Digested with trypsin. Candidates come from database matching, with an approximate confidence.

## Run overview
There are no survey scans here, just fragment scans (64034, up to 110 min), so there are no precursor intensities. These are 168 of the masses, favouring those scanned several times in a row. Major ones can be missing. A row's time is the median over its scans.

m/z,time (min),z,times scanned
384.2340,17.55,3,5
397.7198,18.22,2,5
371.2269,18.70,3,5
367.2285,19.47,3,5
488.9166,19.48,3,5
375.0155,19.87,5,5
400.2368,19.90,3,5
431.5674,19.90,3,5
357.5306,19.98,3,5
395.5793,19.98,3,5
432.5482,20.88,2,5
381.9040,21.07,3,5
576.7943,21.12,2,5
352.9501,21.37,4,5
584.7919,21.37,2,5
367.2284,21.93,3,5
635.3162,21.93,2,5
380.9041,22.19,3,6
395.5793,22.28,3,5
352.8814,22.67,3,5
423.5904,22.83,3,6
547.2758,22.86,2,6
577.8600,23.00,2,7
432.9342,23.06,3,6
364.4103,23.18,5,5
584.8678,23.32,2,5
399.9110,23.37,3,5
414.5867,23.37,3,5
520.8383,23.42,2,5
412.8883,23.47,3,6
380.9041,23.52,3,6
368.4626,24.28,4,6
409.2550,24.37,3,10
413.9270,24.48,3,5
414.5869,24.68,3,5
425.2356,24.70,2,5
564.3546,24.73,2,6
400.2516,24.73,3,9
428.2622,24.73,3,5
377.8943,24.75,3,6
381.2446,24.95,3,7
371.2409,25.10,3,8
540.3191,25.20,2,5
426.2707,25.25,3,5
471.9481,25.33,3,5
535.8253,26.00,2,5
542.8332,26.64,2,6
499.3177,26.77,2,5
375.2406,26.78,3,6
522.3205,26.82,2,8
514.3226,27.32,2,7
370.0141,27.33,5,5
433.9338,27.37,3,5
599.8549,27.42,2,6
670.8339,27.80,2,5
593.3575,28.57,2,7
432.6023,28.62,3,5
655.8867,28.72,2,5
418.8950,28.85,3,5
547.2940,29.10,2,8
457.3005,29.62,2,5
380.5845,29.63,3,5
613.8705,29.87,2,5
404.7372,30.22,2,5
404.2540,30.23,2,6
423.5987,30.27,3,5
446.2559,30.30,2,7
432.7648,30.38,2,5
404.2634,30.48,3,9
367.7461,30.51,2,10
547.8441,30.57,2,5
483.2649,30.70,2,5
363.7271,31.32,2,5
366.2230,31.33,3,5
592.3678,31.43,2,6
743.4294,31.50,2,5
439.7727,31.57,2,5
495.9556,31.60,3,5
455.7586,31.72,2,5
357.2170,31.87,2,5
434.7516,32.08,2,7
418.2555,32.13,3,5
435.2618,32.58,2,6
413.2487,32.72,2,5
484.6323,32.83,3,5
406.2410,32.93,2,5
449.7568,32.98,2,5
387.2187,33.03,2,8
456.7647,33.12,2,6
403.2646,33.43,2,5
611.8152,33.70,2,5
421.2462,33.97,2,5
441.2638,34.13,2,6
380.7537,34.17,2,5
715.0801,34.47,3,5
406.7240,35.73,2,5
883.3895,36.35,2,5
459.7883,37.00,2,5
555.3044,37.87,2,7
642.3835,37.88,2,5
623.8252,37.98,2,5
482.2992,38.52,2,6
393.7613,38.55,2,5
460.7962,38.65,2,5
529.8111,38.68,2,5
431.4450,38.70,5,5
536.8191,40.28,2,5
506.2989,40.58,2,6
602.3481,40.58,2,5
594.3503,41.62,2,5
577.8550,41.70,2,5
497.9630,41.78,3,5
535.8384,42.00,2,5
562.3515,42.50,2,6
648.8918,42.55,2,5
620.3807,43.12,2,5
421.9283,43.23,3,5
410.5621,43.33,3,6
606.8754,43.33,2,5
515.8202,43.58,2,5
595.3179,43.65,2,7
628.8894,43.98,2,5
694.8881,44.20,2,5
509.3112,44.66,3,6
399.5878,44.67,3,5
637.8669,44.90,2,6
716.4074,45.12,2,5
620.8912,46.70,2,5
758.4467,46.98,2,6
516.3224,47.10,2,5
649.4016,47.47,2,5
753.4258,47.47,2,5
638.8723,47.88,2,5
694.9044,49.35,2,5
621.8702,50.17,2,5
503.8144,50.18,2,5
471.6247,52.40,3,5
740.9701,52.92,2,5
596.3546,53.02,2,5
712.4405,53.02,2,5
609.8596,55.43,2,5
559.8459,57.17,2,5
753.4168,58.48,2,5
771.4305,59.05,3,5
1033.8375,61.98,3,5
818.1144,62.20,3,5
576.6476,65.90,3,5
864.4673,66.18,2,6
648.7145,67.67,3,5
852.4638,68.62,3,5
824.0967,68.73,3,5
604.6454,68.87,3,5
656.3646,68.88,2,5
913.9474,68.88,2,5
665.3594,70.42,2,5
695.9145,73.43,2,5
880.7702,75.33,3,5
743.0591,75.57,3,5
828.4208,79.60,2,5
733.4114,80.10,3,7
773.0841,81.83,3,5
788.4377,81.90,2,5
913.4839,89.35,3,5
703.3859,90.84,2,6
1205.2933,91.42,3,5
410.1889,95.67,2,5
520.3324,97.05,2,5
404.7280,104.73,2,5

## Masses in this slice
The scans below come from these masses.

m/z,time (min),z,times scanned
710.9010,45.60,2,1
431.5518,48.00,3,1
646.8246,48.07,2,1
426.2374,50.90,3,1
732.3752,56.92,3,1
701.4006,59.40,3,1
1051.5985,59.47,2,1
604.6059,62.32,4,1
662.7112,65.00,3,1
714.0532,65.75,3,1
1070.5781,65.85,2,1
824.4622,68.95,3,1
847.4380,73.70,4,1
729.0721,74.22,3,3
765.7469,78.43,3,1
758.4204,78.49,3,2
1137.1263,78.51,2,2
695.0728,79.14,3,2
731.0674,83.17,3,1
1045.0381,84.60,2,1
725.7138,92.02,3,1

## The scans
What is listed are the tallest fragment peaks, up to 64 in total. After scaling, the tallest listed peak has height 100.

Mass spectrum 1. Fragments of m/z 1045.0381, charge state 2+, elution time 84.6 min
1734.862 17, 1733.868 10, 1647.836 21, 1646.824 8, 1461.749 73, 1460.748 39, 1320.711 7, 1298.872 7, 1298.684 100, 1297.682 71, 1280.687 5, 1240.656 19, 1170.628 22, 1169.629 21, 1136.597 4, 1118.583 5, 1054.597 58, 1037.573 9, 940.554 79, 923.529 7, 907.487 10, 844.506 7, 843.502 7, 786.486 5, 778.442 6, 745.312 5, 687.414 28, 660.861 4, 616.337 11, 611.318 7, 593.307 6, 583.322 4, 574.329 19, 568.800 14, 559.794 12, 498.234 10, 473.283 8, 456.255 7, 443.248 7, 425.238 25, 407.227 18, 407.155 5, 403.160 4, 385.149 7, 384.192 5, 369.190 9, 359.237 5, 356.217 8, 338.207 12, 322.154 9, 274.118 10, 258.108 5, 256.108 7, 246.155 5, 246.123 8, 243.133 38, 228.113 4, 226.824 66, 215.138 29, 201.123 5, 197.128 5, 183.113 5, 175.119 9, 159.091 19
Top candidate: EILSWYGADNPGVLTNLAR (prob. 0.99)
Ion assignments:
1734.862 17 (y16 isotope), 1733.868 10 (y16), 1647.836 21 (n/a), 1646.824 8 (y15), 1461.749 73 (n/a), 1460.748 39 (y14), 1320.711 7 (n/a), 1298.872 7 (n/a), 1298.684 100 (y13 isotope), 1297.682 71 (y13), 1280.687 5 (n/a), 1240.656 19 (y12), 1170.628 22 (y11 isotope), 1169.629 21 (y11), 1136.597 4 (n/a), 1118.583 5 (n/a), 1054.597 58 (y10), 1037.573 9 (y10-NH3), 940.554 79 (y9), 923.529 7 (y9-NH3), 907.487 10 (n/a), 844.506 7 (y8 isotope), 843.502 7 (y8), 786.486 5 (y7), 778.442 6 (n/a), 745.312 5 (n/a), 687.414 28 (y6), 660.861 4 (n/a), 616.337 11 (n/a), 611.318 7 (b5-H2O), 593.307 6 (n/a), 583.322 4 (n/a), 574.329 19 (y5), 568.800 14 (n/a), 559.794 12 (n/a), 498.234 10 (n/a), 473.283 8 (y4), 456.255 7 (y4-NH3), 443.248 7 (b4), 425.238 25 (b4-H2O), 407.227 18 (n/a), 407.155 5 (int. YGAD), 403.160 4 (n/a), 385.149 7 (n/a), 384.192 5 (n/a), 369.190 9 (n/a), 359.237 5 (y3), 356.217 8 (b3), 338.207 12 (b3-H2O), 322.154 9 (n/a), 274.118 10 (int. SW), 258.108 5 (n/a), 256.108 7 (int. SW-H2O), 246.155 5 (y2), 246.123 8 (int. SW-CO), 243.133 38 (b2), 228.113 4 (n/a), 226.824 66 (n/a), 215.138 29 (a2), 201.123 5 (int. LS), 197.128 5 (n/a), 183.113 5 (int. LS-H2O), 175.119 9 (y1), 159.091 19 (immonium W)

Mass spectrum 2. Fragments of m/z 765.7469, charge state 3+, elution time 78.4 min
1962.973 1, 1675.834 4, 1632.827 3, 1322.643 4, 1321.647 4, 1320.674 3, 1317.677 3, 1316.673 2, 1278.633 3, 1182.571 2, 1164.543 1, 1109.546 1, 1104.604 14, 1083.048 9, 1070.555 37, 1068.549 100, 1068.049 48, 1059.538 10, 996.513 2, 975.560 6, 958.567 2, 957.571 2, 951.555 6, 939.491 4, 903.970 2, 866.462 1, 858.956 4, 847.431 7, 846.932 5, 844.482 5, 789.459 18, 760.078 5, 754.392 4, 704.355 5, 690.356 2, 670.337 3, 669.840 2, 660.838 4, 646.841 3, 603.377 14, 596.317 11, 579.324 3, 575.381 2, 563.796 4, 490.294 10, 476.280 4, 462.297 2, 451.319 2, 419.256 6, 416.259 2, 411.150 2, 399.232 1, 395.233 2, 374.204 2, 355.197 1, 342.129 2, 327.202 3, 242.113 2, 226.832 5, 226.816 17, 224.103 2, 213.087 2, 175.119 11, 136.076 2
Top candidate: (+304.21)-NAIPSGIPDESVPLYLQR and a sodium ion in place of a proton (+21.982 Da), position not fixed by the fragments (prob. 0.90)
Ion assignments:
1962.973 1 (n/a), 1675.834 4 (y15-NH3), 1632.827 3 (n/a), 1322.643 4 (y11-NH3 isotope), 1321.647 4 (y11-NH3), 1320.674 3 (b10), 1317.677 3 (n/a), 1316.673 2 (n/a), 1278.633 3 (n/a), 1182.571 2 (n/a), 1164.543 1 (n/a), 1109.546 1 (n/a), 1104.604 14 (y9), 1083.048 9 (n/a), 1070.555 37 (n/a), 1068.549 100 (n/a), 1068.049 48 (n/a), 1059.538 10 (n/a), 996.513 2 (n/a), 975.560 6 (y8), 958.567 2 (b7 isotope), 957.571 2 (b7), 951.555 6 (n/a), 939.491 4 (n/a), 903.970 2 (n/a), 866.462 1 (n/a), 858.956 4 (n/a), 847.431 7 (y15 2+ isotope), 846.932 5 (y15 2+), 844.482 5 (b6), 789.459 18 (y6), 760.078 5 (precursor-NH3 3+), 754.392 4 (n/a), 704.355 5 (n/a), 690.356 2 (n/a), 670.337 3 (y11 2+ isotope), 669.840 2 (y11 2+), 660.838 4 (n/a), 646.841 3 (n/a), 603.377 14 (b3), 596.317 11 (n/a), 579.324 3 (y4), 575.381 2 (a3), 563.796 4 (n/a), 490.294 10 (b2), 476.280 4 (n/a), 462.297 2 (a2), 451.319 2 (n/a), 419.256 6 (b1), 416.259 2 (y3), 411.150 2 (n/a), 399.232 1 (y3-NH3), 395.233 2 (y6 2+), 374.204 2 (int. PLY), 355.197 1 (int. IPSG), 342.129 2 (n/a), 327.202 3 (n/a), 242.113 2 (int. PSG), 226.832 5 (n/a), 226.816 17 (n/a), 224.103 2 (int. PSG-H2O), 213.087 2 (n/a), 175.119 11 (y1), 136.076 2 (immonium Y)

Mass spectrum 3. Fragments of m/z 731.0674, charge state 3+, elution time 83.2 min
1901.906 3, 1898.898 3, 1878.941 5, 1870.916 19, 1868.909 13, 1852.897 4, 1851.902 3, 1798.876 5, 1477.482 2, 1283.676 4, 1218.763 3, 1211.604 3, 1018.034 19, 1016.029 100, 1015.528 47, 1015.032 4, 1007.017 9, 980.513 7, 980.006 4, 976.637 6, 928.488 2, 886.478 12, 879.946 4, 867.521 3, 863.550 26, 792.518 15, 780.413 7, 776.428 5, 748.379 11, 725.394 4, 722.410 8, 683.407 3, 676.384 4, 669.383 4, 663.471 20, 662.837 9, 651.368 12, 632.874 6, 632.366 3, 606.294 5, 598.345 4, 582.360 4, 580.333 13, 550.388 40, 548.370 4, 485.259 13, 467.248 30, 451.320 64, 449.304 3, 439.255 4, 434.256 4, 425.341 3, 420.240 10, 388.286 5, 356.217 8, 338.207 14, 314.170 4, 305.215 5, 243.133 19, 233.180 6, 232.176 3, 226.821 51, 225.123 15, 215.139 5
Top candidate: (+304.21)-DVNDEQLALIATMK(+304.21) + a sodium ion in place of a proton (+21.982 Da) (site open) (prob. 0.90)
Ion assignments:
1901.906 3 (n/a), 1898.898 3 (n/a), 1878.941 5 (n/a), 1870.916 19 (n/a), 1868.909 13 (n/a), 1852.897 4 (n/a), 1851.902 3 (n/a), 1798.876 5 (n/a), 1477.482 2 (n/a), 1283.676 4 (n/a), 1218.763 3 (n/a), 1211.604 3 (n/a), 1018.034 19 (n/a), 1016.029 100 (n/a), 1015.528 47 (n/a), 1015.032 4 (n/a), 1007.017 9 (n/a), 980.513 7 (n/a), 980.006 4 (n/a), 976.637 6 (n/a), 928.488 2 (n/a), 886.478 12 (y13 2+), 879.946 4 (n/a), 867.521 3 (y5), 863.550 26 (n/a), 792.518 15 (n/a), 780.413 7 (n/a), 776.428 5 (n/a), 748.379 11 (b4), 725.394 4 (precursor-NH3 3+), 722.410 8 (y10 2+), 683.407 3 (y3), 676.384 4 (n/a), 669.383 4 (n/a), 663.471 20 (n/a), 662.837 9 (n/a), 651.368 12 (n/a), 632.874 6 (n/a), 632.366 3 (n/a), 606.294 5 (n/a), 598.345 4 (n/a), 582.360 4 (y2), 580.333 13 (n/a), 550.388 40 (n/a), 548.370 4 (n/a), 485.259 13 (n/a), 467.248 30 (n/a), 451.320 64 (y1), 449.304 3 (n/a), 439.255 4 (n/a), 434.256 4 (n/a), 425.341 3 (n/a), 420.240 10 (b1), 388.286 5 (n/a), 356.217 8 (n/a), 338.207 14 (n/a), 314.170 4 (n/a), 305.215 5 (whole tag), 243.133 19 (n/a), 233.180 6 (n/a), 232.176 3 (n/a), 226.821 51 (n/a), 225.123 15 (n/a), 215.139 5 (n/a)

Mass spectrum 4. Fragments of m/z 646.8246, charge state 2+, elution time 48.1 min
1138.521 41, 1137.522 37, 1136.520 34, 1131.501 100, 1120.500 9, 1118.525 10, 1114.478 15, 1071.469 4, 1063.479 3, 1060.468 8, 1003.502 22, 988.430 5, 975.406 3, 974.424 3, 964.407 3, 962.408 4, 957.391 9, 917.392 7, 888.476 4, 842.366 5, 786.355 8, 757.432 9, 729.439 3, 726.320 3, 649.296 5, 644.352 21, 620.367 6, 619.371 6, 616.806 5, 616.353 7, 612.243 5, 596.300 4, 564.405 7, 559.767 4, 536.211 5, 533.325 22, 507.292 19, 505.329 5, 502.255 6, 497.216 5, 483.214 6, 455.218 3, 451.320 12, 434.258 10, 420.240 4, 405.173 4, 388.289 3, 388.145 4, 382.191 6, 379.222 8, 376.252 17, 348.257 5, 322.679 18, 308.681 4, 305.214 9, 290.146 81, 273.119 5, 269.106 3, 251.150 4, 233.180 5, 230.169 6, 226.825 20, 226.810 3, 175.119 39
Top candidate: (+304.21)-AMHLMDDR (prob. 0.99)
Ion assignments:
1138.521 41 (n/a), 1137.522 37 (n/a), 1136.520 34 (n/a), 1131.501 100 (n/a), 1120.500 9 (n/a), 1118.525 10 (b7), 1114.478 15 (n/a), 1071.469 4 (n/a), 1063.479 3 (n/a), 1060.468 8 (n/a), 1003.502 22 (b6), 988.430 5 (n/a), 975.406 3 (n/a), 974.424 3 (n/a), 964.407 3 (n/a), 962.408 4 (n/a), 957.391 9 (n/a), 917.392 7 (y7), 888.476 4 (b5), 842.366 5 (n/a), 786.355 8 (y6), 757.432 9 (b4), 729.439 3 (a4), 726.320 3 (n/a), 649.296 5 (y5), 644.352 21 (b3), 620.367 6 (n/a), 619.371 6 (n/a), 616.806 5 (n/a), 616.353 7 (a3), 612.243 5 (n/a), 596.300 4 (n/a), 564.405 7 (n/a), 559.767 4 (b7 2+), 536.211 5 (y4), 533.325 22 (n/a), 507.292 19 (b2), 505.329 5 (n/a), 502.255 6 (b6 2+), 497.216 5 (int. HLMD), 483.214 6 (n/a), 455.218 3 (n/a), 451.320 12 (n/a), 434.258 10 (n/a), 420.240 4 (n/a), 405.173 4 (y3), 388.289 3 (n/a), 388.145 4 (y3-NH3), 382.191 6 (int. MHL), 379.222 8 (b4 2+), 376.252 17 (b1), 348.257 5 (a1), 322.679 18 (n/a), 308.681 4 (n/a), 305.214 9 (whole tag), 290.146 81 (y2), 273.119 5 (y2-NH3), 269.106 3 (n/a), 251.150 4 (n/a), 233.180 5 (n/a), 230.169 6 (n/a), 226.825 20 (n/a), 226.810 3 (n/a), 175.119 39 (y1)

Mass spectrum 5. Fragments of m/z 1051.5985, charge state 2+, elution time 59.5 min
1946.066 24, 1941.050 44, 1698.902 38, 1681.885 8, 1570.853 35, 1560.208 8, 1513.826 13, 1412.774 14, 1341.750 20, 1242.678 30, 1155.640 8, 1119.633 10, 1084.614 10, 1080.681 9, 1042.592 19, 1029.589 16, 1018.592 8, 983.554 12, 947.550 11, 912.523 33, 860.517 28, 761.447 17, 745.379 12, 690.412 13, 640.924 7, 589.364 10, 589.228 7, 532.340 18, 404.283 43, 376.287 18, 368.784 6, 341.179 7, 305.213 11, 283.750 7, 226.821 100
Top candidate: (+304.21)-VQGTAVSATAPTAAGQVLR (prob. 0.99)
Ion assignments:
1946.066 24 (n/a), 1941.050 44 (n/a), 1698.902 38 (y18), 1681.885 8 (y18-NH3), 1570.853 35 (y17), 1560.208 8 (n/a), 1513.826 13 (y16), 1412.774 14 (y15), 1341.750 20 (y14), 1242.678 30 (y13), 1155.640 8 (y12), 1119.633 10 (b9), 1084.614 10 (y11), 1080.681 9 (n/a), 1042.592 19 (precursor-H2O 2+), 1029.589 16 (n/a), 1018.592 8 (b8), 983.554 12 (y10), 947.550 11 (b7), 912.523 33 (y9), 860.517 28 (b6), 761.447 17 (b5), 745.379 12 (n/a), 690.412 13 (b4), 640.924 7 (n/a), 589.364 10 (b3), 589.228 7 (n/a), 532.340 18 (b2), 404.283 43 (b1), 376.287 18 (a1), 368.784 6 (n/a), 341.179 7 (int. ATAP), 305.213 11 (whole tag), 283.750 7 (n/a), 226.821 100 (n/a)

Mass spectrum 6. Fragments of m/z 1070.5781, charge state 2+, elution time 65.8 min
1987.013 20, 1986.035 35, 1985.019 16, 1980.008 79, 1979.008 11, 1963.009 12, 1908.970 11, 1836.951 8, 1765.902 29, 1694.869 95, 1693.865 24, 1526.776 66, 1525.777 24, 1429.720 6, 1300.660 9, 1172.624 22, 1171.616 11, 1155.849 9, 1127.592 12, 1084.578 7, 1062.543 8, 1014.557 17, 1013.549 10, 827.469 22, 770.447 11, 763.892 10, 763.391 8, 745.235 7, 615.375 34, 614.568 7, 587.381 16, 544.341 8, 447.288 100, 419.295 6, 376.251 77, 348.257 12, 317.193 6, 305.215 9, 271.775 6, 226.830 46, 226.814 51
Top candidate: (+304.21)-AAPAPQESAWGPAATIAAR (prob. 0.99)
Ion assignments:
1987.013 20 (n/a), 1986.035 35 (n/a), 1985.019 16 (n/a), 1980.008 79 (n/a), 1979.008 11 (n/a), 1963.009 12 (n/a), 1908.970 11 (n/a), 1836.951 8 (n/a), 1765.902 29 (n/a), 1694.869 95 (n/a), 1693.865 24 (y17), 1526.776 66 (n/a), 1525.777 24 (y15), 1429.720 6 (n/a), 1300.660 9 (y13), 1172.624 22 (n/a), 1171.616 11 (y12), 1155.849 9 (n/a), 1127.592 12 (b9), 1084.578 7 (y11), 1062.543 8 (n/a), 1014.557 17 (n/a), 1013.549 10 (y10), 827.469 22 (y9), 770.447 11 (y8), 763.892 10 (y15 2+ isotope), 763.391 8 (y15 2+), 745.235 7 (n/a), 615.375 34 (b4), 614.568 7 (n/a), 587.381 16 (a4), 544.341 8 (b3), 447.288 100 (b2), 419.295 6 (a2), 376.251 77 (b1), 348.257 12 (a1), 317.193 6 (y3), 305.215 9 (whole tag), 271.775 6 (n/a), 226.830 46 (n/a), 226.814 51 (n/a)

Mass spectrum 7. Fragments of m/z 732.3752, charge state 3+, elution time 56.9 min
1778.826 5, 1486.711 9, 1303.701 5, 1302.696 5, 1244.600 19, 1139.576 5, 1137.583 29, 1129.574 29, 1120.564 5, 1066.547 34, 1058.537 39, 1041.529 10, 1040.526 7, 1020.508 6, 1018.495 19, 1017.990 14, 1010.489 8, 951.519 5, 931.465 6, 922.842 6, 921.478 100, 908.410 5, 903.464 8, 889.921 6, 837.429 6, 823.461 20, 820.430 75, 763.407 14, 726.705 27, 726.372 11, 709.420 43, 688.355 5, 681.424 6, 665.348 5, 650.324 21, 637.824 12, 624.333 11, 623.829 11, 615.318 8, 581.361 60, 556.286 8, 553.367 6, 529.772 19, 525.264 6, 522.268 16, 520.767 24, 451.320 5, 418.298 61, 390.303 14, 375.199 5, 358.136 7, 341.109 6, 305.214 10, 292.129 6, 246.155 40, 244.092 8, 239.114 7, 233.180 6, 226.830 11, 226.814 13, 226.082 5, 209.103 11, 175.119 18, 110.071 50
Top candidate: (+304.21)-LYQNQDAHTGLQFEAR (prob. 0.99)
Ion assignments:
1778.826 5 (n/a), 1486.711 9 (y13), 1303.701 5 (n/a), 1302.696 5 (n/a), 1244.600 19 (y11), 1139.576 5 (n/a), 1137.583 29 (b7), 1129.574 29 (y10), 1120.564 5 (b7-NH3), 1066.547 34 (b6), 1058.537 39 (y9), 1041.529 10 (n/a), 1040.526 7 (y9-H2O), 1020.508 6 (n/a), 1018.495 19 (n/a), 1017.990 14 (n/a), 1010.489 8 (n/a), 951.519 5 (b5), 931.465 6 (n/a), 922.842 6 (n/a), 921.478 100 (y8), 908.410 5 (n/a), 903.464 8 (y8-H2O), 889.921 6 (n/a), 837.429 6 (b12 2+), 823.461 20 (b4), 820.430 75 (y7), 763.407 14 (y6), 726.705 27 (precursor-NH3 3+), 726.372 11 (precursor-H2O 3+), 709.420 43 (b3), 688.355 5 (b9 2+), 681.424 6 (a3), 665.348 5 (n/a), 650.324 21 (y5), 637.824 12 (b8 2+), 624.333 11 (n/a), 623.829 11 (n/a), 615.318 8 (n/a), 581.361 60 (b2), 556.286 8 (y10-H2O 2+), 553.367 6 (a2), 529.772 19 (y9 2+), 525.264 6 (n/a), 522.268 16 (y4), 520.767 24 (y9-H2O 2+), 451.320 5 (n/a), 418.298 61 (b1), 390.303 14 (a1), 375.199 5 (y3), 358.136 7 (int. NQD), 341.109 6 (n/a), 305.214 10 (whole tag), 292.129 6 (int. YQ), 246.155 40 (y2), 244.092 8 (int. QD), 239.114 7 (int. HT), 233.180 6 (n/a), 226.830 11 (n/a), 226.814 13 (n/a), 226.082 5 (n/a), 209.103 11 (int. AH), 175.119 18 (y1), 110.071 50 (immonium H)

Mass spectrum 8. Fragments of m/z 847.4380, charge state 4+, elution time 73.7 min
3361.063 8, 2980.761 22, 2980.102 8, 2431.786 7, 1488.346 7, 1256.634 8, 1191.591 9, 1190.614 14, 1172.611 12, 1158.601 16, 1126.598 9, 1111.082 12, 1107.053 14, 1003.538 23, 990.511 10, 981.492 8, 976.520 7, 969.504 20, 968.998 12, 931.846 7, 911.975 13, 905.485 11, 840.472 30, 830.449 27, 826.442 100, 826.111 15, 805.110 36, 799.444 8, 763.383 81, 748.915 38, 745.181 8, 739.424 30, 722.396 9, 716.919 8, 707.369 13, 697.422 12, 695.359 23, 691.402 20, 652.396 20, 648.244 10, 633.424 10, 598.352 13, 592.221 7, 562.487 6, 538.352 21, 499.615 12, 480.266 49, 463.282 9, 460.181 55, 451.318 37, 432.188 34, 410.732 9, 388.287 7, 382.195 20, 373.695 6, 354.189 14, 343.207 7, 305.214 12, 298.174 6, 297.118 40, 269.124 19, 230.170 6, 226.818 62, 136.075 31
Top candidate: (+304.21)-TGPM(+15.99)IEK(+304.21)DYYNFEALNIPADHPAR (prob. 0.99)
Ion assignments:
3361.063 8 (n/a), 2980.761 22 (n/a), 2980.102 8 (n/a), 2431.786 7 (n/a), 1488.346 7 (n/a), 1256.634 8 (n/a), 1191.591 9 (n/a), 1190.614 14 (n/a), 1172.611 12 (n/a), 1158.601 16 (n/a), 1126.598 9 (n/a), 1111.082 12 (n/a), 1107.053 14 (b13 2+), 1003.538 23 (n/a), 990.511 10 (y9), 981.492 8 (n/a), 976.520 7 (n/a), 969.504 20 (b11 2+ isotope), 968.998 12 (b11 2+), 931.846 7 (n/a), 911.975 13 (b10 2+), 905.485 11 (n/a), 840.472 30 (n/a), 830.449 27 (b9 2+), 826.442 100 (n/a), 826.111 15 (n/a), 805.110 36 (n/a), 799.444 8 (n/a), 763.383 81 (y7), 748.915 38 (b8 2+), 745.181 8 (n/a), 739.424 30 (n/a), 722.396 9 (n/a), 716.919 8 (n/a), 707.369 13 (b4), 697.422 12 (n/a), 695.359 23 (n/a), 691.402 20 (b7 2+), 652.396 20 (n/a), 648.244 10 (n/a), 633.424 10 (n/a), 598.352 13 (n/a), 592.221 7 (n/a), 562.487 6 (n/a), 538.352 21 (n/a), 499.615 12 (n/a), 480.266 49 (y4), 463.282 9 (b2), 460.181 55 (n/a), 451.318 37 (n/a), 432.188 34 (n/a), 410.732 9 (n/a), 388.287 7 (n/a), 382.195 20 (y7 2+), 373.695 6 (n/a), 354.189 14 (n/a), 343.207 7 (y3), 305.214 12 (whole tag), 298.174 6 (n/a), 297.118 40 (n/a), 269.124 19 (n/a), 230.170 6 (n/a), 226.818 62 (n/a), 136.075 31 (immonium Y)

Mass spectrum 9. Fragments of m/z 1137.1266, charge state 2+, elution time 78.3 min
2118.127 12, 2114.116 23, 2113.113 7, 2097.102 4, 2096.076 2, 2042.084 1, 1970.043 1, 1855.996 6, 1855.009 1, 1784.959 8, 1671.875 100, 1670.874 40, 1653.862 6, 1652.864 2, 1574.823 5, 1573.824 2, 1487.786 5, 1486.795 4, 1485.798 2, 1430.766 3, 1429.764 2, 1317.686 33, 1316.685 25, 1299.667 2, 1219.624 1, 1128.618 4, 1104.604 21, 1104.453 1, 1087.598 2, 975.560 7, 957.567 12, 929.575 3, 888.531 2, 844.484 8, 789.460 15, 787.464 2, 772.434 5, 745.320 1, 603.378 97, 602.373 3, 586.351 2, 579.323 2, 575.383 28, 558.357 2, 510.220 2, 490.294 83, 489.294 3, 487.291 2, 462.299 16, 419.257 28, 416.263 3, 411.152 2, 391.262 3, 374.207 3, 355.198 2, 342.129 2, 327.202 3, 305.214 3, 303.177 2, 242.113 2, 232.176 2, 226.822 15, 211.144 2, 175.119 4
Against scan 2, this peptide measures about 21.98 Da lighter. The peaks in common include that scan's b6, b7, y1, y3, y4, y6, y8 and y9.
Top candidate: (+304.21)-NAIPSGIPDESVPLYLQR (prob. 0.99)
Ion assignments:
2118.127 12 (n/a), 2114.116 23 (n/a), 2113.113 7 (n/a), 2097.102 4 (n/a), 2096.076 2 (n/a), 2042.084 1 (n/a), 1970.043 1 (n/a), 1855.996 6 (n/a), 1855.009 1 (y17), 1784.959 8 (n/a), 1671.875 100 (n/a), 1670.874 40 (y15), 1653.862 6 (n/a), 1652.864 2 (y15-H2O), 1574.823 5 (n/a), 1573.824 2 (y14), 1487.786 5 (y13 isotope), 1486.795 4 (y13), 1485.798 2 (n/a), 1430.766 3 (y12 isotope), 1429.764 2 (y12), 1317.686 33 (y11 isotope), 1316.685 25 (y11), 1299.667 2 (y11-NH3), 1219.624 1 (y10), 1128.618 4 (precursor-NH3 2+), 1104.604 21 (y9), 1104.453 1 (n/a), 1087.598 2 (n/a), 975.560 7 (y8), 957.567 12 (b7), 929.575 3 (a7), 888.531 2 (y7), 844.484 8 (b6), 789.460 15 (y6), 787.464 2 (b5), 772.434 5 (y6-NH3), 745.320 1 (n/a), 603.378 97 (b3), 602.373 3 (n/a), 586.351 2 (b3-NH3), 579.323 2 (y4), 575.383 28 (a3), 558.357 2 (n/a), 510.220 2 (n/a), 490.294 83 (b2), 489.294 3 (n/a), 487.291 2 (int. PLYL), 462.299 16 (a2), 419.257 28 (b1), 416.263 3 (y3), 411.152 2 (n/a), 391.262 3 (a1), 374.207 3 (int. PLY), 355.198 2 (int. IPSG), 342.129 2 (int. PDE), 327.202 3 (n/a), 305.214 3 (whole tag), 303.177 2 (y2), 242.113 2 (int. PSG), 232.176 2 (n/a), 226.822 15 (n/a), 211.144 2 (int. IP), 175.119 4 (y1)

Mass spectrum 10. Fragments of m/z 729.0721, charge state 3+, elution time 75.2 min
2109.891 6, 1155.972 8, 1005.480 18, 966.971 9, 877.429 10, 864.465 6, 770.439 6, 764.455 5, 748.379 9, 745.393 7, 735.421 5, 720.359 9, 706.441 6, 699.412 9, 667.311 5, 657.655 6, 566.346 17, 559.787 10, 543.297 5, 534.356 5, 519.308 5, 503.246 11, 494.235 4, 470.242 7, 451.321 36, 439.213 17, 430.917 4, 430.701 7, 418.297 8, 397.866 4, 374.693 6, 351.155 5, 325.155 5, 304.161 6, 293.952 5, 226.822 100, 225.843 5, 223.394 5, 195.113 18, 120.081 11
Top candidate: (+304.21)-DVNDEQLALIATM(+15.99)K(+304.21) (prob. 0.99)
Ion assignments:
2109.891 6 (n/a), 1155.972 8 (n/a), 1005.480 18 (b6), 966.971 9 (n/a), 877.429 10 (b5), 864.465 6 (n/a), 770.439 6 (y4), 764.455 5 (n/a), 748.379 9 (b4), 745.393 7 (n/a), 735.421 5 (n/a), 720.359 9 (n/a), 706.441 6 (y4-CH4SO), 699.412 9 (y3), 667.311 5 (n/a), 657.655 6 (n/a), 566.346 17 (n/a), 559.787 10 (n/a), 543.297 5 (n/a), 534.356 5 (y2-CH4SO), 519.308 5 (b2), 503.246 11 (n/a), 494.235 4 (n/a), 470.242 7 (n/a), 451.321 36 (y1), 439.213 17 (n/a), 430.917 4 (n/a), 430.701 7 (n/a), 418.297 8 (n/a), 397.866 4 (n/a), 374.693 6 (n/a), 351.155 5 (n/a), 325.155 5 (n/a), 304.161 6 (n/a), 293.952 5 (n/a), 226.822 100 (n/a), 225.843 5 (n/a), 223.394 5 (n/a), 195.113 18 (n/a), 120.081 11 (n/a)

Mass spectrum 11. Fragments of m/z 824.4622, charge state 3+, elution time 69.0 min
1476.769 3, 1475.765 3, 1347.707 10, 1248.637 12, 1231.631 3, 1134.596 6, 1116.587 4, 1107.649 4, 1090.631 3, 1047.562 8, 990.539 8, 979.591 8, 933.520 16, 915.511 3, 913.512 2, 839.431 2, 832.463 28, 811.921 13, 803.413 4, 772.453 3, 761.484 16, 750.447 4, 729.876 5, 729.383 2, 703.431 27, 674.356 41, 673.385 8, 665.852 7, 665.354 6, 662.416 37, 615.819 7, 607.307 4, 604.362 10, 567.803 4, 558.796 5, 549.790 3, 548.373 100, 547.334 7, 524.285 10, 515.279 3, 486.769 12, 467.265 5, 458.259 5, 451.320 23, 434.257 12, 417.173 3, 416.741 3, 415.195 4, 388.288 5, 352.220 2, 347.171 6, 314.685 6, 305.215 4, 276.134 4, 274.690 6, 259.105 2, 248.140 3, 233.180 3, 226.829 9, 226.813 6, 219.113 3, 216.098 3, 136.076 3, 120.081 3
Top candidate: no peptide assigned

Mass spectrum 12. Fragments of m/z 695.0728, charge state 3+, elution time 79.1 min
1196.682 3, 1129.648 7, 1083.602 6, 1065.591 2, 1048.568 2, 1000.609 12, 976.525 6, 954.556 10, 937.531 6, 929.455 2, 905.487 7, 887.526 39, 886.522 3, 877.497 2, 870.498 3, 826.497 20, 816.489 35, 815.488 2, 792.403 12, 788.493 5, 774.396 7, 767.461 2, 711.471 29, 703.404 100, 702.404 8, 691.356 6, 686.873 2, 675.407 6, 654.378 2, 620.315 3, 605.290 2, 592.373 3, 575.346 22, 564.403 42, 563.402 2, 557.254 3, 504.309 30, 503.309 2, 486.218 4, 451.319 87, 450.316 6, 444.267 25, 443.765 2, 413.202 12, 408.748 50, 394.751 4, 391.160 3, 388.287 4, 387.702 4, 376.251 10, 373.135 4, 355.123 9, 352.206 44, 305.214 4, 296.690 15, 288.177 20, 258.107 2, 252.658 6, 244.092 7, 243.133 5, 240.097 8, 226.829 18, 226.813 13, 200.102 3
Top candidate: (+304.21)-AQAQIALEQDFIK(+304.21) (prob. 0.99)
Ion assignments:
1196.682 3 (y7), 1129.648 7 (b8), 1083.602 6 (y6), 1065.591 2 (y6-H2O), 1048.568 2 (n/a), 1000.609 12 (b7), 976.525 6 (n/a), 954.556 10 (y5), 937.531 6 (y5-NH3), 929.455 2 (n/a), 905.487 7 (n/a), 887.526 39 (b6), 886.522 3 (n/a), 877.497 2 (n/a), 870.498 3 (b6-NH3), 826.497 20 (y4), 816.489 35 (b5), 815.488 2 (n/a), 792.403 12 (n/a), 788.493 5 (a5), 774.396 7 (n/a), 767.461 2 (n/a), 711.471 29 (y3), 703.404 100 (b4), 702.404 8 (n/a), 691.356 6 (n/a), 686.873 2 (n/a), 675.407 6 (a4), 654.378 2 (n/a), 620.315 3 (n/a), 605.290 2 (n/a), 592.373 3 (n/a), 575.346 22 (b3), 564.403 42 (y2), 563.402 2 (n/a), 557.254 3 (n/a), 504.309 30 (b2), 503.309 2 (n/a), 486.218 4 (int. LEQD), 451.319 87 (y1), 450.316 6 (n/a), 444.267 25 (n/a), 443.765 2 (n/a), 413.202 12 (n/a), 408.748 50 (n/a), 394.751 4 (n/a), 391.160 3 (int. QDF), 388.287 4 (n/a), 387.702 4 (n/a), 376.251 10 (b1), 373.135 4 (int. EQD), 355.123 9 (int. EQD-H2O), 352.206 44 (n/a), 305.214 4 (whole tag), 296.690 15 (n/a), 288.177 20 (n/a), 258.107 2 (int. EQ), 252.658 6 (n/a), 244.092 7 (int. QD), 243.133 5 (int. LE), 240.097 8 (int. EQ-H2O), 226.829 18 (n/a), 226.813 13 (n/a), 200.102 3 (int. QA)

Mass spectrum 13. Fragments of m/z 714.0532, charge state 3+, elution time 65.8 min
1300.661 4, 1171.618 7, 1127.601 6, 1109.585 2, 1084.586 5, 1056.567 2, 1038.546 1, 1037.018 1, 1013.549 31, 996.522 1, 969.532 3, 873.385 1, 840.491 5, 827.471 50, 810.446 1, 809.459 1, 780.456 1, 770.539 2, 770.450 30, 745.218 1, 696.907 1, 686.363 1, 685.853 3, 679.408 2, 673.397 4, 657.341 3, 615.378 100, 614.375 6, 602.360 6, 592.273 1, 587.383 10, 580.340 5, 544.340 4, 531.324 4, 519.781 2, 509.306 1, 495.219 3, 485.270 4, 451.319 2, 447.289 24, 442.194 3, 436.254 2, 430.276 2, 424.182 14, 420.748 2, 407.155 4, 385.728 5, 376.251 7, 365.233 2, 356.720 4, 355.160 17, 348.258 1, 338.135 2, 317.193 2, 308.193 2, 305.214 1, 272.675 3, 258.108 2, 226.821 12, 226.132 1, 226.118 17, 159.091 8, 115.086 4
The same neutral mass as scan 6, in a different charge state and at about the same time. The peaks in common include that scan's b9, y3, y8, y9, y10, y11, y12 and y13.
Top candidate: (+304.21)-AAPAPQESAWGPAATIAAR (prob. 0.99)
Ion assignments:
1300.661 4 (y13), 1171.618 7 (y12), 1127.601 6 (b9), 1109.585 2 (b9-H2O), 1084.586 5 (y11), 1056.567 2 (b8), 1038.546 1 (b8-H2O), 1037.018 1 (n/a), 1013.549 31 (y10), 996.522 1 (y10-NH3), 969.532 3 (b7), 873.385 1 (n/a), 840.491 5 (b6), 827.471 50 (y9), 810.446 1 (y9-NH3), 809.459 1 (y9-H2O), 780.456 1 (n/a), 770.539 2 (n/a), 770.450 30 (y8), 745.218 1 (n/a), 696.907 1 (n/a), 686.363 1 (n/a), 685.853 3 (n/a), 679.408 2 (n/a), 673.397 4 (y7), 657.341 3 (n/a), 615.378 100 (b4), 614.375 6 (n/a), 602.360 6 (y6), 592.273 1 (n/a), 587.383 10 (a4), 580.340 5 (n/a), 544.340 4 (b3), 531.324 4 (y5), 519.781 2 (n/a), 509.306 1 (n/a), 495.219 3 (n/a), 485.270 4 (n/a), 451.319 2 (n/a), 447.289 24 (b2), 442.194 3 (int. PQES), 436.254 2 (n/a), 430.276 2 (y4), 424.182 14 (n/a), 420.748 2 (n/a), 407.155 4 (n/a), 385.728 5 (y8 2+), 376.251 7 (b1), 365.233 2 (n/a), 356.720 4 (n/a), 355.160 17 (int. PQE), 348.258 1 (a1), 338.135 2 (n/a), 317.193 2 (y3), 308.193 2 (n/a), 305.214 1 (whole tag), 272.675 3 (n/a), 258.108 2 (int. QE), 226.821 12 (n/a), 226.132 1 (n/a), 226.118 17 (int. PQ), 159.091 8 (immonium W), 115.086 4 (n/a)

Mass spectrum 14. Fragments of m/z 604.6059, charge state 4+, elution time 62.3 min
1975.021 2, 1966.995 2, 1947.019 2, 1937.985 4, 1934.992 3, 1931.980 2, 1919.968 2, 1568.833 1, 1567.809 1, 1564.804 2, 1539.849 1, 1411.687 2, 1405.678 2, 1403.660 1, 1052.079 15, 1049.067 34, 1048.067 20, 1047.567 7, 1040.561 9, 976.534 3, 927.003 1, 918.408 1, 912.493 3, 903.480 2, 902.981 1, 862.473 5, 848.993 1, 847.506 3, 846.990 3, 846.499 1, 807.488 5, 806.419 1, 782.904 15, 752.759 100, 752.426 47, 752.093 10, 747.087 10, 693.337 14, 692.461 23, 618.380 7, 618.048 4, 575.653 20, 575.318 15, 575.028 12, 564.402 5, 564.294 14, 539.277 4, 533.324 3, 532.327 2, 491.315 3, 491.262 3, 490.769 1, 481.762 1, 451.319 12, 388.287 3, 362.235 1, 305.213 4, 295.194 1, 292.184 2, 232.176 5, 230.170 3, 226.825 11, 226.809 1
Top candidate: (+304.21)-GSDELRDK(+304.21)VN(+0.98)GALK(+304.21) (prob. 0.99)
Ion assignments:
1975.021 2 (n/a), 1966.995 2 (n/a), 1947.019 2 (n/a), 1937.985 4 (n/a), 1934.992 3 (n/a), 1931.980 2 (n/a), 1919.968 2 (n/a), 1568.833 1 (n/a), 1567.809 1 (n/a), 1564.804 2 (n/a), 1539.849 1 (n/a), 1411.687 2 (n/a), 1405.678 2 (n/a), 1403.660 1 (n/a), 1052.079 15 (n/a), 1049.067 34 (n/a), 1048.067 20 (n/a), 1047.567 7 (n/a), 1040.561 9 (n/a), 976.534 3 (n/a), 927.003 1 (n/a), 918.408 1 (n/a), 912.493 3 (n/a), 903.480 2 (n/a), 902.981 1 (n/a), 862.473 5 (b10 2+), 848.993 1 (n/a), 847.506 3 (n/a), 846.990 3 (n/a), 846.499 1 (n/a), 807.488 5 (y5), 806.419 1 (b5), 782.904 15 (n/a), 752.759 100 (n/a), 752.426 47 (n/a), 752.093 10 (n/a), 747.087 10 (n/a), 693.337 14 (b4), 692.461 23 (y4), 618.380 7 (y11 3+ isotope), 618.048 4 (y11 3+), 575.653 20 (b10 3+ isotope), 575.318 15 (b10 3+), 575.028 12 (y10 3+), 564.402 5 (y2), 564.294 14 (b3), 539.277 4 (b7 2+), 533.324 3 (n/a), 532.327 2 (n/a), 491.315 3 (n/a), 491.262 3 (n/a), 490.769 1 (n/a), 481.762 1 (b6 2+), 451.319 12 (y1), 388.287 3 (n/a), 362.235 1 (b1), 305.213 4 (whole tag), 295.194 1 (n/a), 292.184 2 (n/a), 232.176 5 (n/a), 230.170 3 (n/a), 226.825 11 (n/a), 226.809 1 (n/a)

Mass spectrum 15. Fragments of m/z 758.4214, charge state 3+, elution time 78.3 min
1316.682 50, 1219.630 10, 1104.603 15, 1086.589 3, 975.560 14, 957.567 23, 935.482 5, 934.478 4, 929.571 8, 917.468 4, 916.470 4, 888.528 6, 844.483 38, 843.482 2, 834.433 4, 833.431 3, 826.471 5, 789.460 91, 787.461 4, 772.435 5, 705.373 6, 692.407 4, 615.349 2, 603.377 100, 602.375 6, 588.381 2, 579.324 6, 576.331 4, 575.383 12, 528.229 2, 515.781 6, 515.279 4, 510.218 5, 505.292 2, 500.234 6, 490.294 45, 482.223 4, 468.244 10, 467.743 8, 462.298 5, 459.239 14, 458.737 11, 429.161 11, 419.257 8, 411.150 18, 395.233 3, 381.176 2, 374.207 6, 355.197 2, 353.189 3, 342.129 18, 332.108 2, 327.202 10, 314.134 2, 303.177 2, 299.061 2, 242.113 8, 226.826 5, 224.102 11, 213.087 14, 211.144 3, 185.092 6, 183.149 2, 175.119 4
Same neutral mass as scan 9, in a different charge state and at about the same time. Shared peaks include that scan's y2, y4, y6, y7, y8, y9, y10 and y11.
Top candidate: (+304.21)-NAIPSGIPDESVPLYLQR (prob. 0.99)
Ion assignments:
1316.682 50 (y11), 1219.630 10 (y10), 1104.603 15 (y9), 1086.589 3 (y9-H2O), 975.560 14 (y8), 957.567 23 (b7), 935.482 5 (n/a), 934.478 4 (n/a), 929.571 8 (a7), 917.468 4 (n/a), 916.470 4 (n/a), 888.528 6 (y7), 844.483 38 (b6), 843.482 2 (n/a), 834.433 4 (n/a), 833.431 3 (n/a), 826.471 5 (b6-H2O), 789.460 91 (y6), 787.461 4 (b5), 772.435 5 (y6-NH3), 705.373 6 (n/a), 692.407 4 (y5), 615.349 2 (int. PLYLQ), 603.377 100 (b3), 602.375 6 (n/a), 588.381 2 (n/a), 579.324 6 (y4), 576.331 4 (n/a), 575.383 12 (a3), 528.229 2 (int. PDESV), 515.781 6 (n/a), 515.279 4 (n/a), 510.218 5 (n/a), 505.292 2 (n/a), 500.234 6 (n/a), 490.294 45 (b2), 482.223 4 (n/a), 468.244 10 (n/a), 467.743 8 (n/a), 462.298 5 (a2), 459.239 14 (n/a), 458.737 11 (n/a), 429.161 11 (int. PDES), 419.257 8 (b1), 411.150 18 (n/a), 395.233 3 (y6 2+), 381.176 2 (n/a), 374.207 6 (int. PLY), 355.197 2 (int. IPSG), 353.189 3 (n/a), 342.129 18 (int. PDE), 332.108 2 (int. DES), 327.202 10 (n/a), 314.134 2 (n/a), 303.177 2 (y2), 299.061 2 (n/a), 242.113 8 (int. PSG), 226.826 5 (n/a), 224.102 11 (int. PSG-H2O), 213.087 14 (int. PD), 211.144 3 (int. IP), 185.092 6 (int. PS), 183.149 2 (int. IP-CO), 175.119 4 (y1)

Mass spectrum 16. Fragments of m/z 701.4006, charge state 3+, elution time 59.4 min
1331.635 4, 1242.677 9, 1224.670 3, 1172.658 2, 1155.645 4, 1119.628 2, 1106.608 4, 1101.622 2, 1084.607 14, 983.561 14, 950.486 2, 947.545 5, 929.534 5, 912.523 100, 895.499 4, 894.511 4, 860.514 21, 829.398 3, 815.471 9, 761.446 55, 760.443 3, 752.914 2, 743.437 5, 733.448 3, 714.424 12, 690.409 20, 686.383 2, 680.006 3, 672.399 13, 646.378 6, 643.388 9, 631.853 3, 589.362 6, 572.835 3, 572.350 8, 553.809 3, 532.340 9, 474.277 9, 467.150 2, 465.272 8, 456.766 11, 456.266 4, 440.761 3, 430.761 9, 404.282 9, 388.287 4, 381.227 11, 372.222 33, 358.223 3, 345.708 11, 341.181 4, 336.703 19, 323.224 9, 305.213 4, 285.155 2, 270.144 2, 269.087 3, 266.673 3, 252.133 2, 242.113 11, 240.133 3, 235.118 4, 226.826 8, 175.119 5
The same neutral mass as scan 5, at another charge and at about the same time. The peaks in common include that scan's b6, b7, b9, y9, y10, y11, y12 and y13.
Top candidate: (+304.21)-VQGTAVSATAPTAAGQVLR (prob. 0.99)
Ion assignments:
1331.635 4 (n/a), 1242.677 9 (y13), 1224.670 3 (y13-H2O), 1172.658 2 (b10-H2O), 1155.645 4 (y12), 1119.628 2 (b9), 1106.608 4 (n/a), 1101.622 2 (b9-H2O), 1084.607 14 (y11), 983.561 14 (y10), 950.486 2 (n/a), 947.545 5 (b7), 929.534 5 (b7-H2O), 912.523 100 (y9), 895.499 4 (y9-NH3), 894.511 4 (y9-H2O), 860.514 21 (b6), 829.398 3 (n/a), 815.471 9 (y8), 761.446 55 (b5), 760.443 3 (n/a), 752.914 2 (n/a), 743.437 5 (b5-H2O), 733.448 3 (a5), 714.424 12 (y7), 690.409 20 (b4), 686.383 2 (n/a), 680.006 3 (n/a), 672.399 13 (b4-H2O), 646.378 6 (n/a), 643.388 9 (y6), 631.853 3 (n/a), 589.362 6 (b3), 572.835 3 (n/a), 572.350 8 (y5), 553.809 3 (n/a), 532.340 9 (b2), 474.277 9 (n/a), 467.150 2 (n/a), 465.272 8 (n/a), 456.766 11 (y9 2+), 456.266 4 (n/a), 440.761 3 (n/a), 430.761 9 (n/a), 404.282 9 (b1), 388.287 4 (n/a), 381.227 11 (n/a), 372.222 33 (n/a), 358.223 3 (n/a), 345.708 11 (n/a), 341.181 4 (int. ATAP), 336.703 19 (n/a), 323.224 9 (n/a), 305.213 4 (whole tag), 285.155 2 (int. GQV), 270.144 2 (int. TAP), 269.087 3 (n/a), 266.673 3 (n/a), 252.133 2 (int. TAP-H2O), 242.113 11 (n/a), 240.133 3 (n/a), 235.118 4 (n/a), 226.826 8 (n/a), 175.119 5 (y1)

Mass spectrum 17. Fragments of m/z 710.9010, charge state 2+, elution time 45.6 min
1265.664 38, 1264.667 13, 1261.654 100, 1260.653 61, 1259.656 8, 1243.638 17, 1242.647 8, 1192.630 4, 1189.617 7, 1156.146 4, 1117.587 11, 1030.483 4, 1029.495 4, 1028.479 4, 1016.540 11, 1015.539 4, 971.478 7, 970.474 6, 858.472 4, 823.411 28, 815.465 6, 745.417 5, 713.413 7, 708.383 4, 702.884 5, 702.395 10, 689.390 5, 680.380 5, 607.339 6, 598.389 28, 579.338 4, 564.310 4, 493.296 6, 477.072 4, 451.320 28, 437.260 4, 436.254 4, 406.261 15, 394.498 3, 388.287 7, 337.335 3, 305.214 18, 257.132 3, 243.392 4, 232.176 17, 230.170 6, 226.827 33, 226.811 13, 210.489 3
Top candidate: (+304.21)-TSNTDFK(+304.21) (prob. 0.99)
Ion assignments:
1265.664 38 (n/a), 1264.667 13 (n/a), 1261.654 100 (n/a), 1260.653 61 (n/a), 1259.656 8 (n/a), 1243.638 17 (n/a), 1242.647 8 (n/a), 1192.630 4 (n/a), 1189.617 7 (n/a), 1156.146 4 (n/a), 1117.587 11 (n/a), 1030.483 4 (n/a), 1029.495 4 (n/a), 1028.479 4 (n/a), 1016.540 11 (n/a), 1015.539 4 (y6), 971.478 7 (b6 isotope), 970.474 6 (b6), 858.472 4 (n/a), 823.411 28 (b5), 815.465 6 (n/a), 745.417 5 (n/a), 713.413 7 (y3), 708.383 4 (b4), 702.884 5 (n/a), 702.395 10 (precursor-NH3 2+), 689.390 5 (n/a), 680.380 5 (n/a), 607.339 6 (b3), 598.389 28 (y2), 579.338 4 (a3), 564.310 4 (n/a), 493.296 6 (b2), 477.072 4 (n/a), 451.320 28 (y1), 437.260 4 (n/a), 436.254 4 (n/a), 406.261 15 (b1), 394.498 3 (n/a), 388.287 7 (n/a), 337.335 3 (n/a), 305.214 18 (whole tag), 257.132 3 (n/a), 243.392 4 (n/a), 232.176 17 (n/a), 230.170 6 (n/a), 226.827 33 (n/a), 226.811 13 (n/a), 210.489 3 (n/a)

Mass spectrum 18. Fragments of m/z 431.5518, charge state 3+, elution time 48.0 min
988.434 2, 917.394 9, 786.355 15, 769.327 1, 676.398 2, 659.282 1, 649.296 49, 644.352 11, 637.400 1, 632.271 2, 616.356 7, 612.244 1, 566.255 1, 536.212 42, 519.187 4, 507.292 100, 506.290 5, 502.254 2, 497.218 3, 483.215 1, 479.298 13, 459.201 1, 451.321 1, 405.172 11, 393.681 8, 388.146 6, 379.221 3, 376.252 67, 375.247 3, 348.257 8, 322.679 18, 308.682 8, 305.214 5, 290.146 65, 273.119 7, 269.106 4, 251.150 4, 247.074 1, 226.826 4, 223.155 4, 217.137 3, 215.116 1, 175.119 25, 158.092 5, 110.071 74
Same neutral mass as scan 4, in a different charge state and at about the same time. Recurring here: that scan's b6 2+, y1, y2, y3, y4, y5, y6 and y7.
Top candidate: (+304.21)-AMHLMDDR (prob. 0.99)
Ion assignments:
988.434 2 (n/a), 917.394 9 (y7), 786.355 15 (y6), 769.327 1 (y6-NH3), 676.398 2 (n/a), 659.282 1 (n/a), 649.296 49 (y5), 644.352 11 (b3), 637.400 1 (n/a), 632.271 2 (y5-NH3), 616.356 7 (a3), 612.244 1 (n/a), 566.255 1 (n/a), 536.212 42 (y4), 519.187 4 (y4-NH3), 507.292 100 (b2), 506.290 5 (n/a), 502.254 2 (b6 2+), 497.218 3 (int. HLMD), 483.215 1 (n/a), 479.298 13 (a2), 459.201 1 (y7 2+), 451.321 1 (n/a), 405.172 11 (y3), 393.681 8 (y6 2+), 388.146 6 (y3-NH3), 379.221 3 (b4 2+), 376.252 67 (b1), 375.247 3 (n/a), 348.257 8 (a1), 322.679 18 (b3 2+), 308.682 8 (n/a), 305.214 5 (whole tag), 290.146 65 (y2), 273.119 7 (y2-NH3), 269.106 4 (int. MH), 251.150 4 (int. HL), 247.074 1 (int. MD), 226.826 4 (n/a), 223.155 4 (int. HL-CO), 217.137 3 (n/a), 215.116 1 (n/a), 175.119 25 (y1), 158.092 5 (y1-NH3), 110.071 74 (immonium H)

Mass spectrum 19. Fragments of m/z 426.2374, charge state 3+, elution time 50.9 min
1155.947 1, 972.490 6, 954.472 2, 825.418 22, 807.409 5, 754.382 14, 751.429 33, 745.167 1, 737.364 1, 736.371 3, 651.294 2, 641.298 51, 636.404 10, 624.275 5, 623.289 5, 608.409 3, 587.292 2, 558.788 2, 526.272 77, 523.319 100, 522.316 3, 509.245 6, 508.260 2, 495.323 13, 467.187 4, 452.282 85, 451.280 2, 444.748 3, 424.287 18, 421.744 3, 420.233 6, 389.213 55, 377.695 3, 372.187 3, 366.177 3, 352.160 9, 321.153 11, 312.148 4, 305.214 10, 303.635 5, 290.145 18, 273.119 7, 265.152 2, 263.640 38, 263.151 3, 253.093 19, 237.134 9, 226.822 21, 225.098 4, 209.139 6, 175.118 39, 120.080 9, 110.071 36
Top candidate: (+304.21)-FAIDHVDR (prob. 0.99)
Ion assignments:
1155.947 1 (n/a), 972.490 6 (n/a), 954.472 2 (n/a), 825.418 22 (y7), 807.409 5 (y7-H2O), 754.382 14 (y6), 751.429 33 (b4), 745.167 1 (n/a), 737.364 1 (n/a), 736.371 3 (y6-H2O), 651.294 2 (n/a), 641.298 51 (y5), 636.404 10 (b3), 624.275 5 (y5-NH3), 623.289 5 (y5-H2O), 608.409 3 (a3), 587.292 2 (n/a), 558.788 2 (n/a), 526.272 77 (y4), 523.319 100 (b2), 522.316 3 (n/a), 509.245 6 (y4-NH3), 508.260 2 (y4-H2O), 495.323 13 (a2), 467.187 4 (int. DHVD), 452.282 85 (b1), 451.280 2 (n/a), 444.748 3 (b5 2+), 424.287 18 (a1), 421.744 3 (n/a), 420.233 6 (precursor-H2O 3+), 389.213 55 (y3), 377.695 3 (y6 2+), 372.187 3 (y3-NH3), 366.177 3 (int. IDH), 352.160 9 (int. DHV), 321.153 11 (y5 2+), 312.148 4 (y5-H2O 2+), 305.214 10 (whole tag), 303.635 5 (n/a), 290.145 18 (y2), 273.119 7 (y2-NH3), 265.152 2 (n/a), 263.640 38 (y4 2+), 263.151 3 (n/a), 253.093 19 (int. DH), 237.134 9 (int. HV), 226.822 21 (n/a), 225.098 4 (int. DH-CO), 209.139 6 (int. HV-CO), 175.118 39 (y1), 120.080 9 (immonium F), 110.071 36 (immonium H)

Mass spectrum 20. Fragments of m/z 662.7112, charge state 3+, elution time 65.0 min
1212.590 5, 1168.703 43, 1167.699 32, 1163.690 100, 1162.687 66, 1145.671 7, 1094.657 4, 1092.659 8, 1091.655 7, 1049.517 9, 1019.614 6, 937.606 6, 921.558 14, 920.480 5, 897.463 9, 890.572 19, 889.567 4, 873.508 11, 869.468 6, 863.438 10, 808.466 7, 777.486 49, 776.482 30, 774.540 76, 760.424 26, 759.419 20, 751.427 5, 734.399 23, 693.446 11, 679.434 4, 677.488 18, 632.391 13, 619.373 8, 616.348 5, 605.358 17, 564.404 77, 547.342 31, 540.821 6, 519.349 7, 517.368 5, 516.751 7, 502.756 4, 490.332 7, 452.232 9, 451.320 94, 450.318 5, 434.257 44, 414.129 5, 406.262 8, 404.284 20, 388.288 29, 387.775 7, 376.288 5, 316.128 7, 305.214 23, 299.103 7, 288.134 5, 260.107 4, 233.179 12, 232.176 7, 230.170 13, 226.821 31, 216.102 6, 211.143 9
Top candidate: WEDGK(+304.21)EYPLIK(+304.21) (prob. 0.99)
Ion assignments:
1212.590 5 (b7), 1168.703 43 (n/a), 1167.699 32 (n/a), 1163.690 100 (n/a), 1162.687 66 (n/a), 1145.671 7 (n/a), 1094.657 4 (n/a), 1092.659 8 (n/a), 1091.655 7 (n/a), 1049.517 9 (b6), 1019.614 6 (n/a), 937.606 6 (y5), 921.558 14 (n/a), 920.480 5 (b5), 897.463 9 (n/a), 890.572 19 (n/a), 889.567 4 (n/a), 873.508 11 (n/a), 869.468 6 (n/a), 863.438 10 (n/a), 808.466 7 (n/a), 777.486 49 (n/a), 776.482 30 (n/a), 774.540 76 (y4), 760.424 26 (n/a), 759.419 20 (n/a), 751.427 5 (n/a), 734.399 23 (int. EDGK(+304.21)), 693.446 11 (n/a), 679.434 4 (n/a), 677.488 18 (y3), 632.391 13 (n/a), 619.373 8 (int. GK(+304.21)E), 616.348 5 (n/a), 605.358 17 (int. DGK(+304.21)), 564.404 77 (y2), 547.342 31 (n/a), 540.821 6 (n/a), 519.349 7 (n/a), 517.368 5 (n/a), 516.751 7 (b6-NH3 2+), 502.756 4 (n/a), 490.332 7 (n/a), 452.232 9 (b5-NH3 2+), 451.320 94 (y1), 450.318 5 (n/a), 434.257 44 (n/a), 414.129 5 (n/a), 406.262 8 (n/a), 404.284 20 (n/a), 388.288 29 (n/a), 387.775 7 (y4 2+), 376.288 5 (n/a), 316.128 7 (b2), 305.214 23 (whole tag), 299.103 7 (n/a), 288.134 5 (a2), 260.107 4 (n/a), 233.179 12 (n/a), 232.176 7 (n/a), 230.170 13 (n/a), 226.821 31 (n/a), 216.102 6 (n/a), 211.143 9 (n/a)

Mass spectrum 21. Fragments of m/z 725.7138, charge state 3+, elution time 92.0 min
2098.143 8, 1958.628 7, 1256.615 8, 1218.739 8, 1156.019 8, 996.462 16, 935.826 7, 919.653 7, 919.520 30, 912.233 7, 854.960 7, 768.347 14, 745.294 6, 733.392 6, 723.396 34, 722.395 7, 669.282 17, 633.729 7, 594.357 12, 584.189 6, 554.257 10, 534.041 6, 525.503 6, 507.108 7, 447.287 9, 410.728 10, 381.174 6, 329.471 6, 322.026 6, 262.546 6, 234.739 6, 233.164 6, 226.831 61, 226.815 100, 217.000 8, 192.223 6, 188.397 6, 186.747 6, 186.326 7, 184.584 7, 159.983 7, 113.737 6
Top candidate: (+304.21)-AAFEPVFLEVVDESYR (prob. 0.99)
Ion assignments:
2098.143 8 (n/a), 1958.628 7 (n/a), 1256.615 8 (y10), 1218.739 8 (n/a), 1156.019 8 (n/a), 996.462 16 (y8), 935.826 7 (n/a), 919.653 7 (n/a), 919.520 30 (b6), 912.233 7 (n/a), 854.960 7 (n/a), 768.347 14 (y6), 745.294 6 (n/a), 733.392 6 (n/a), 723.396 34 (b4), 722.395 7 (n/a), 669.282 17 (y5), 633.729 7 (n/a), 594.357 12 (b3), 584.189 6 (n/a), 554.257 10 (y4), 534.041 6 (n/a), 525.503 6 (n/a), 507.108 7 (n/a), 447.287 9 (b2), 410.728 10 (n/a), 381.174 6 (n/a), 329.471 6 (n/a), 322.026 6 (n/a), 262.546 6 (n/a), 234.739 6 (n/a), 233.164 6 (n/a), 226.831 61 (n/a), 226.815 100 (n/a), 217.000 8 (n/a), 192.223 6 (n/a), 188.397 6 (n/a), 186.747 6 (n/a), 186.326 7 (n/a), 184.584 7 (n/a), 159.983 7 (n/a), 113.737 6 (n/a)

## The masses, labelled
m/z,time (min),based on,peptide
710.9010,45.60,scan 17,(+304.21)-TSNTDFK(+304.21)
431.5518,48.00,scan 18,(+304.21)-AMHLMDDR
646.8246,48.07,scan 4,(+304.21)-AMHLMDDR
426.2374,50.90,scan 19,(+304.21)-FAIDHVDR
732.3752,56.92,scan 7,(+304.21)-LYQNQDAHTGLQFEAR
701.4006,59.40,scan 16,(+304.21)-VQGTAVSATAPTAAGQVLR
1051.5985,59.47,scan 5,(+304.21)-VQGTAVSATAPTAAGQVLR
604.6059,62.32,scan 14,(+304.21)-GSDELRDK(+304.21)VN(+0.98)GALK(+304.21)
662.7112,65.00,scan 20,WEDGK(+304.21)EYPLIK(+304.21)
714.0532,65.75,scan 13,(+304.21)-AAPAPQESAWGPAATIAAR
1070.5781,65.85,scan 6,(+304.21)-AAPAPQESAWGPAATIAAR
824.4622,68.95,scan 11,not assigned
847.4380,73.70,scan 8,(+304.21)-TGPM(+15.99)IEK(+304.21)DYYNFEALNIPADHPAR
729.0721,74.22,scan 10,(+304.21)-DVNDEQLALIATM(+15.99)K(+304.21)
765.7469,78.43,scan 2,"(+304.21)-NAIPSGIPDESVPLYLQR plus a sodium ion in place of a proton (+21.982 Da), site not determined"
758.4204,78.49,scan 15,(+304.21)-NAIPSGIPDESVPLYLQR
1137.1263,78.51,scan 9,(+304.21)-NAIPSGIPDESVPLYLQR
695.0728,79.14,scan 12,(+304.21)-AQAQIALEQDFIK(+304.21)
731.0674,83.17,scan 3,"(+304.21)-DVNDEQLALIATMK(+304.21), carrying a sodium ion in place of a proton (+21.982 Da) at an undetermined site"
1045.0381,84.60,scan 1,EILSWYGADNPGVLTNLAR
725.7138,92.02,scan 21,(+304.21)-AAFEPVFLEVVDESYR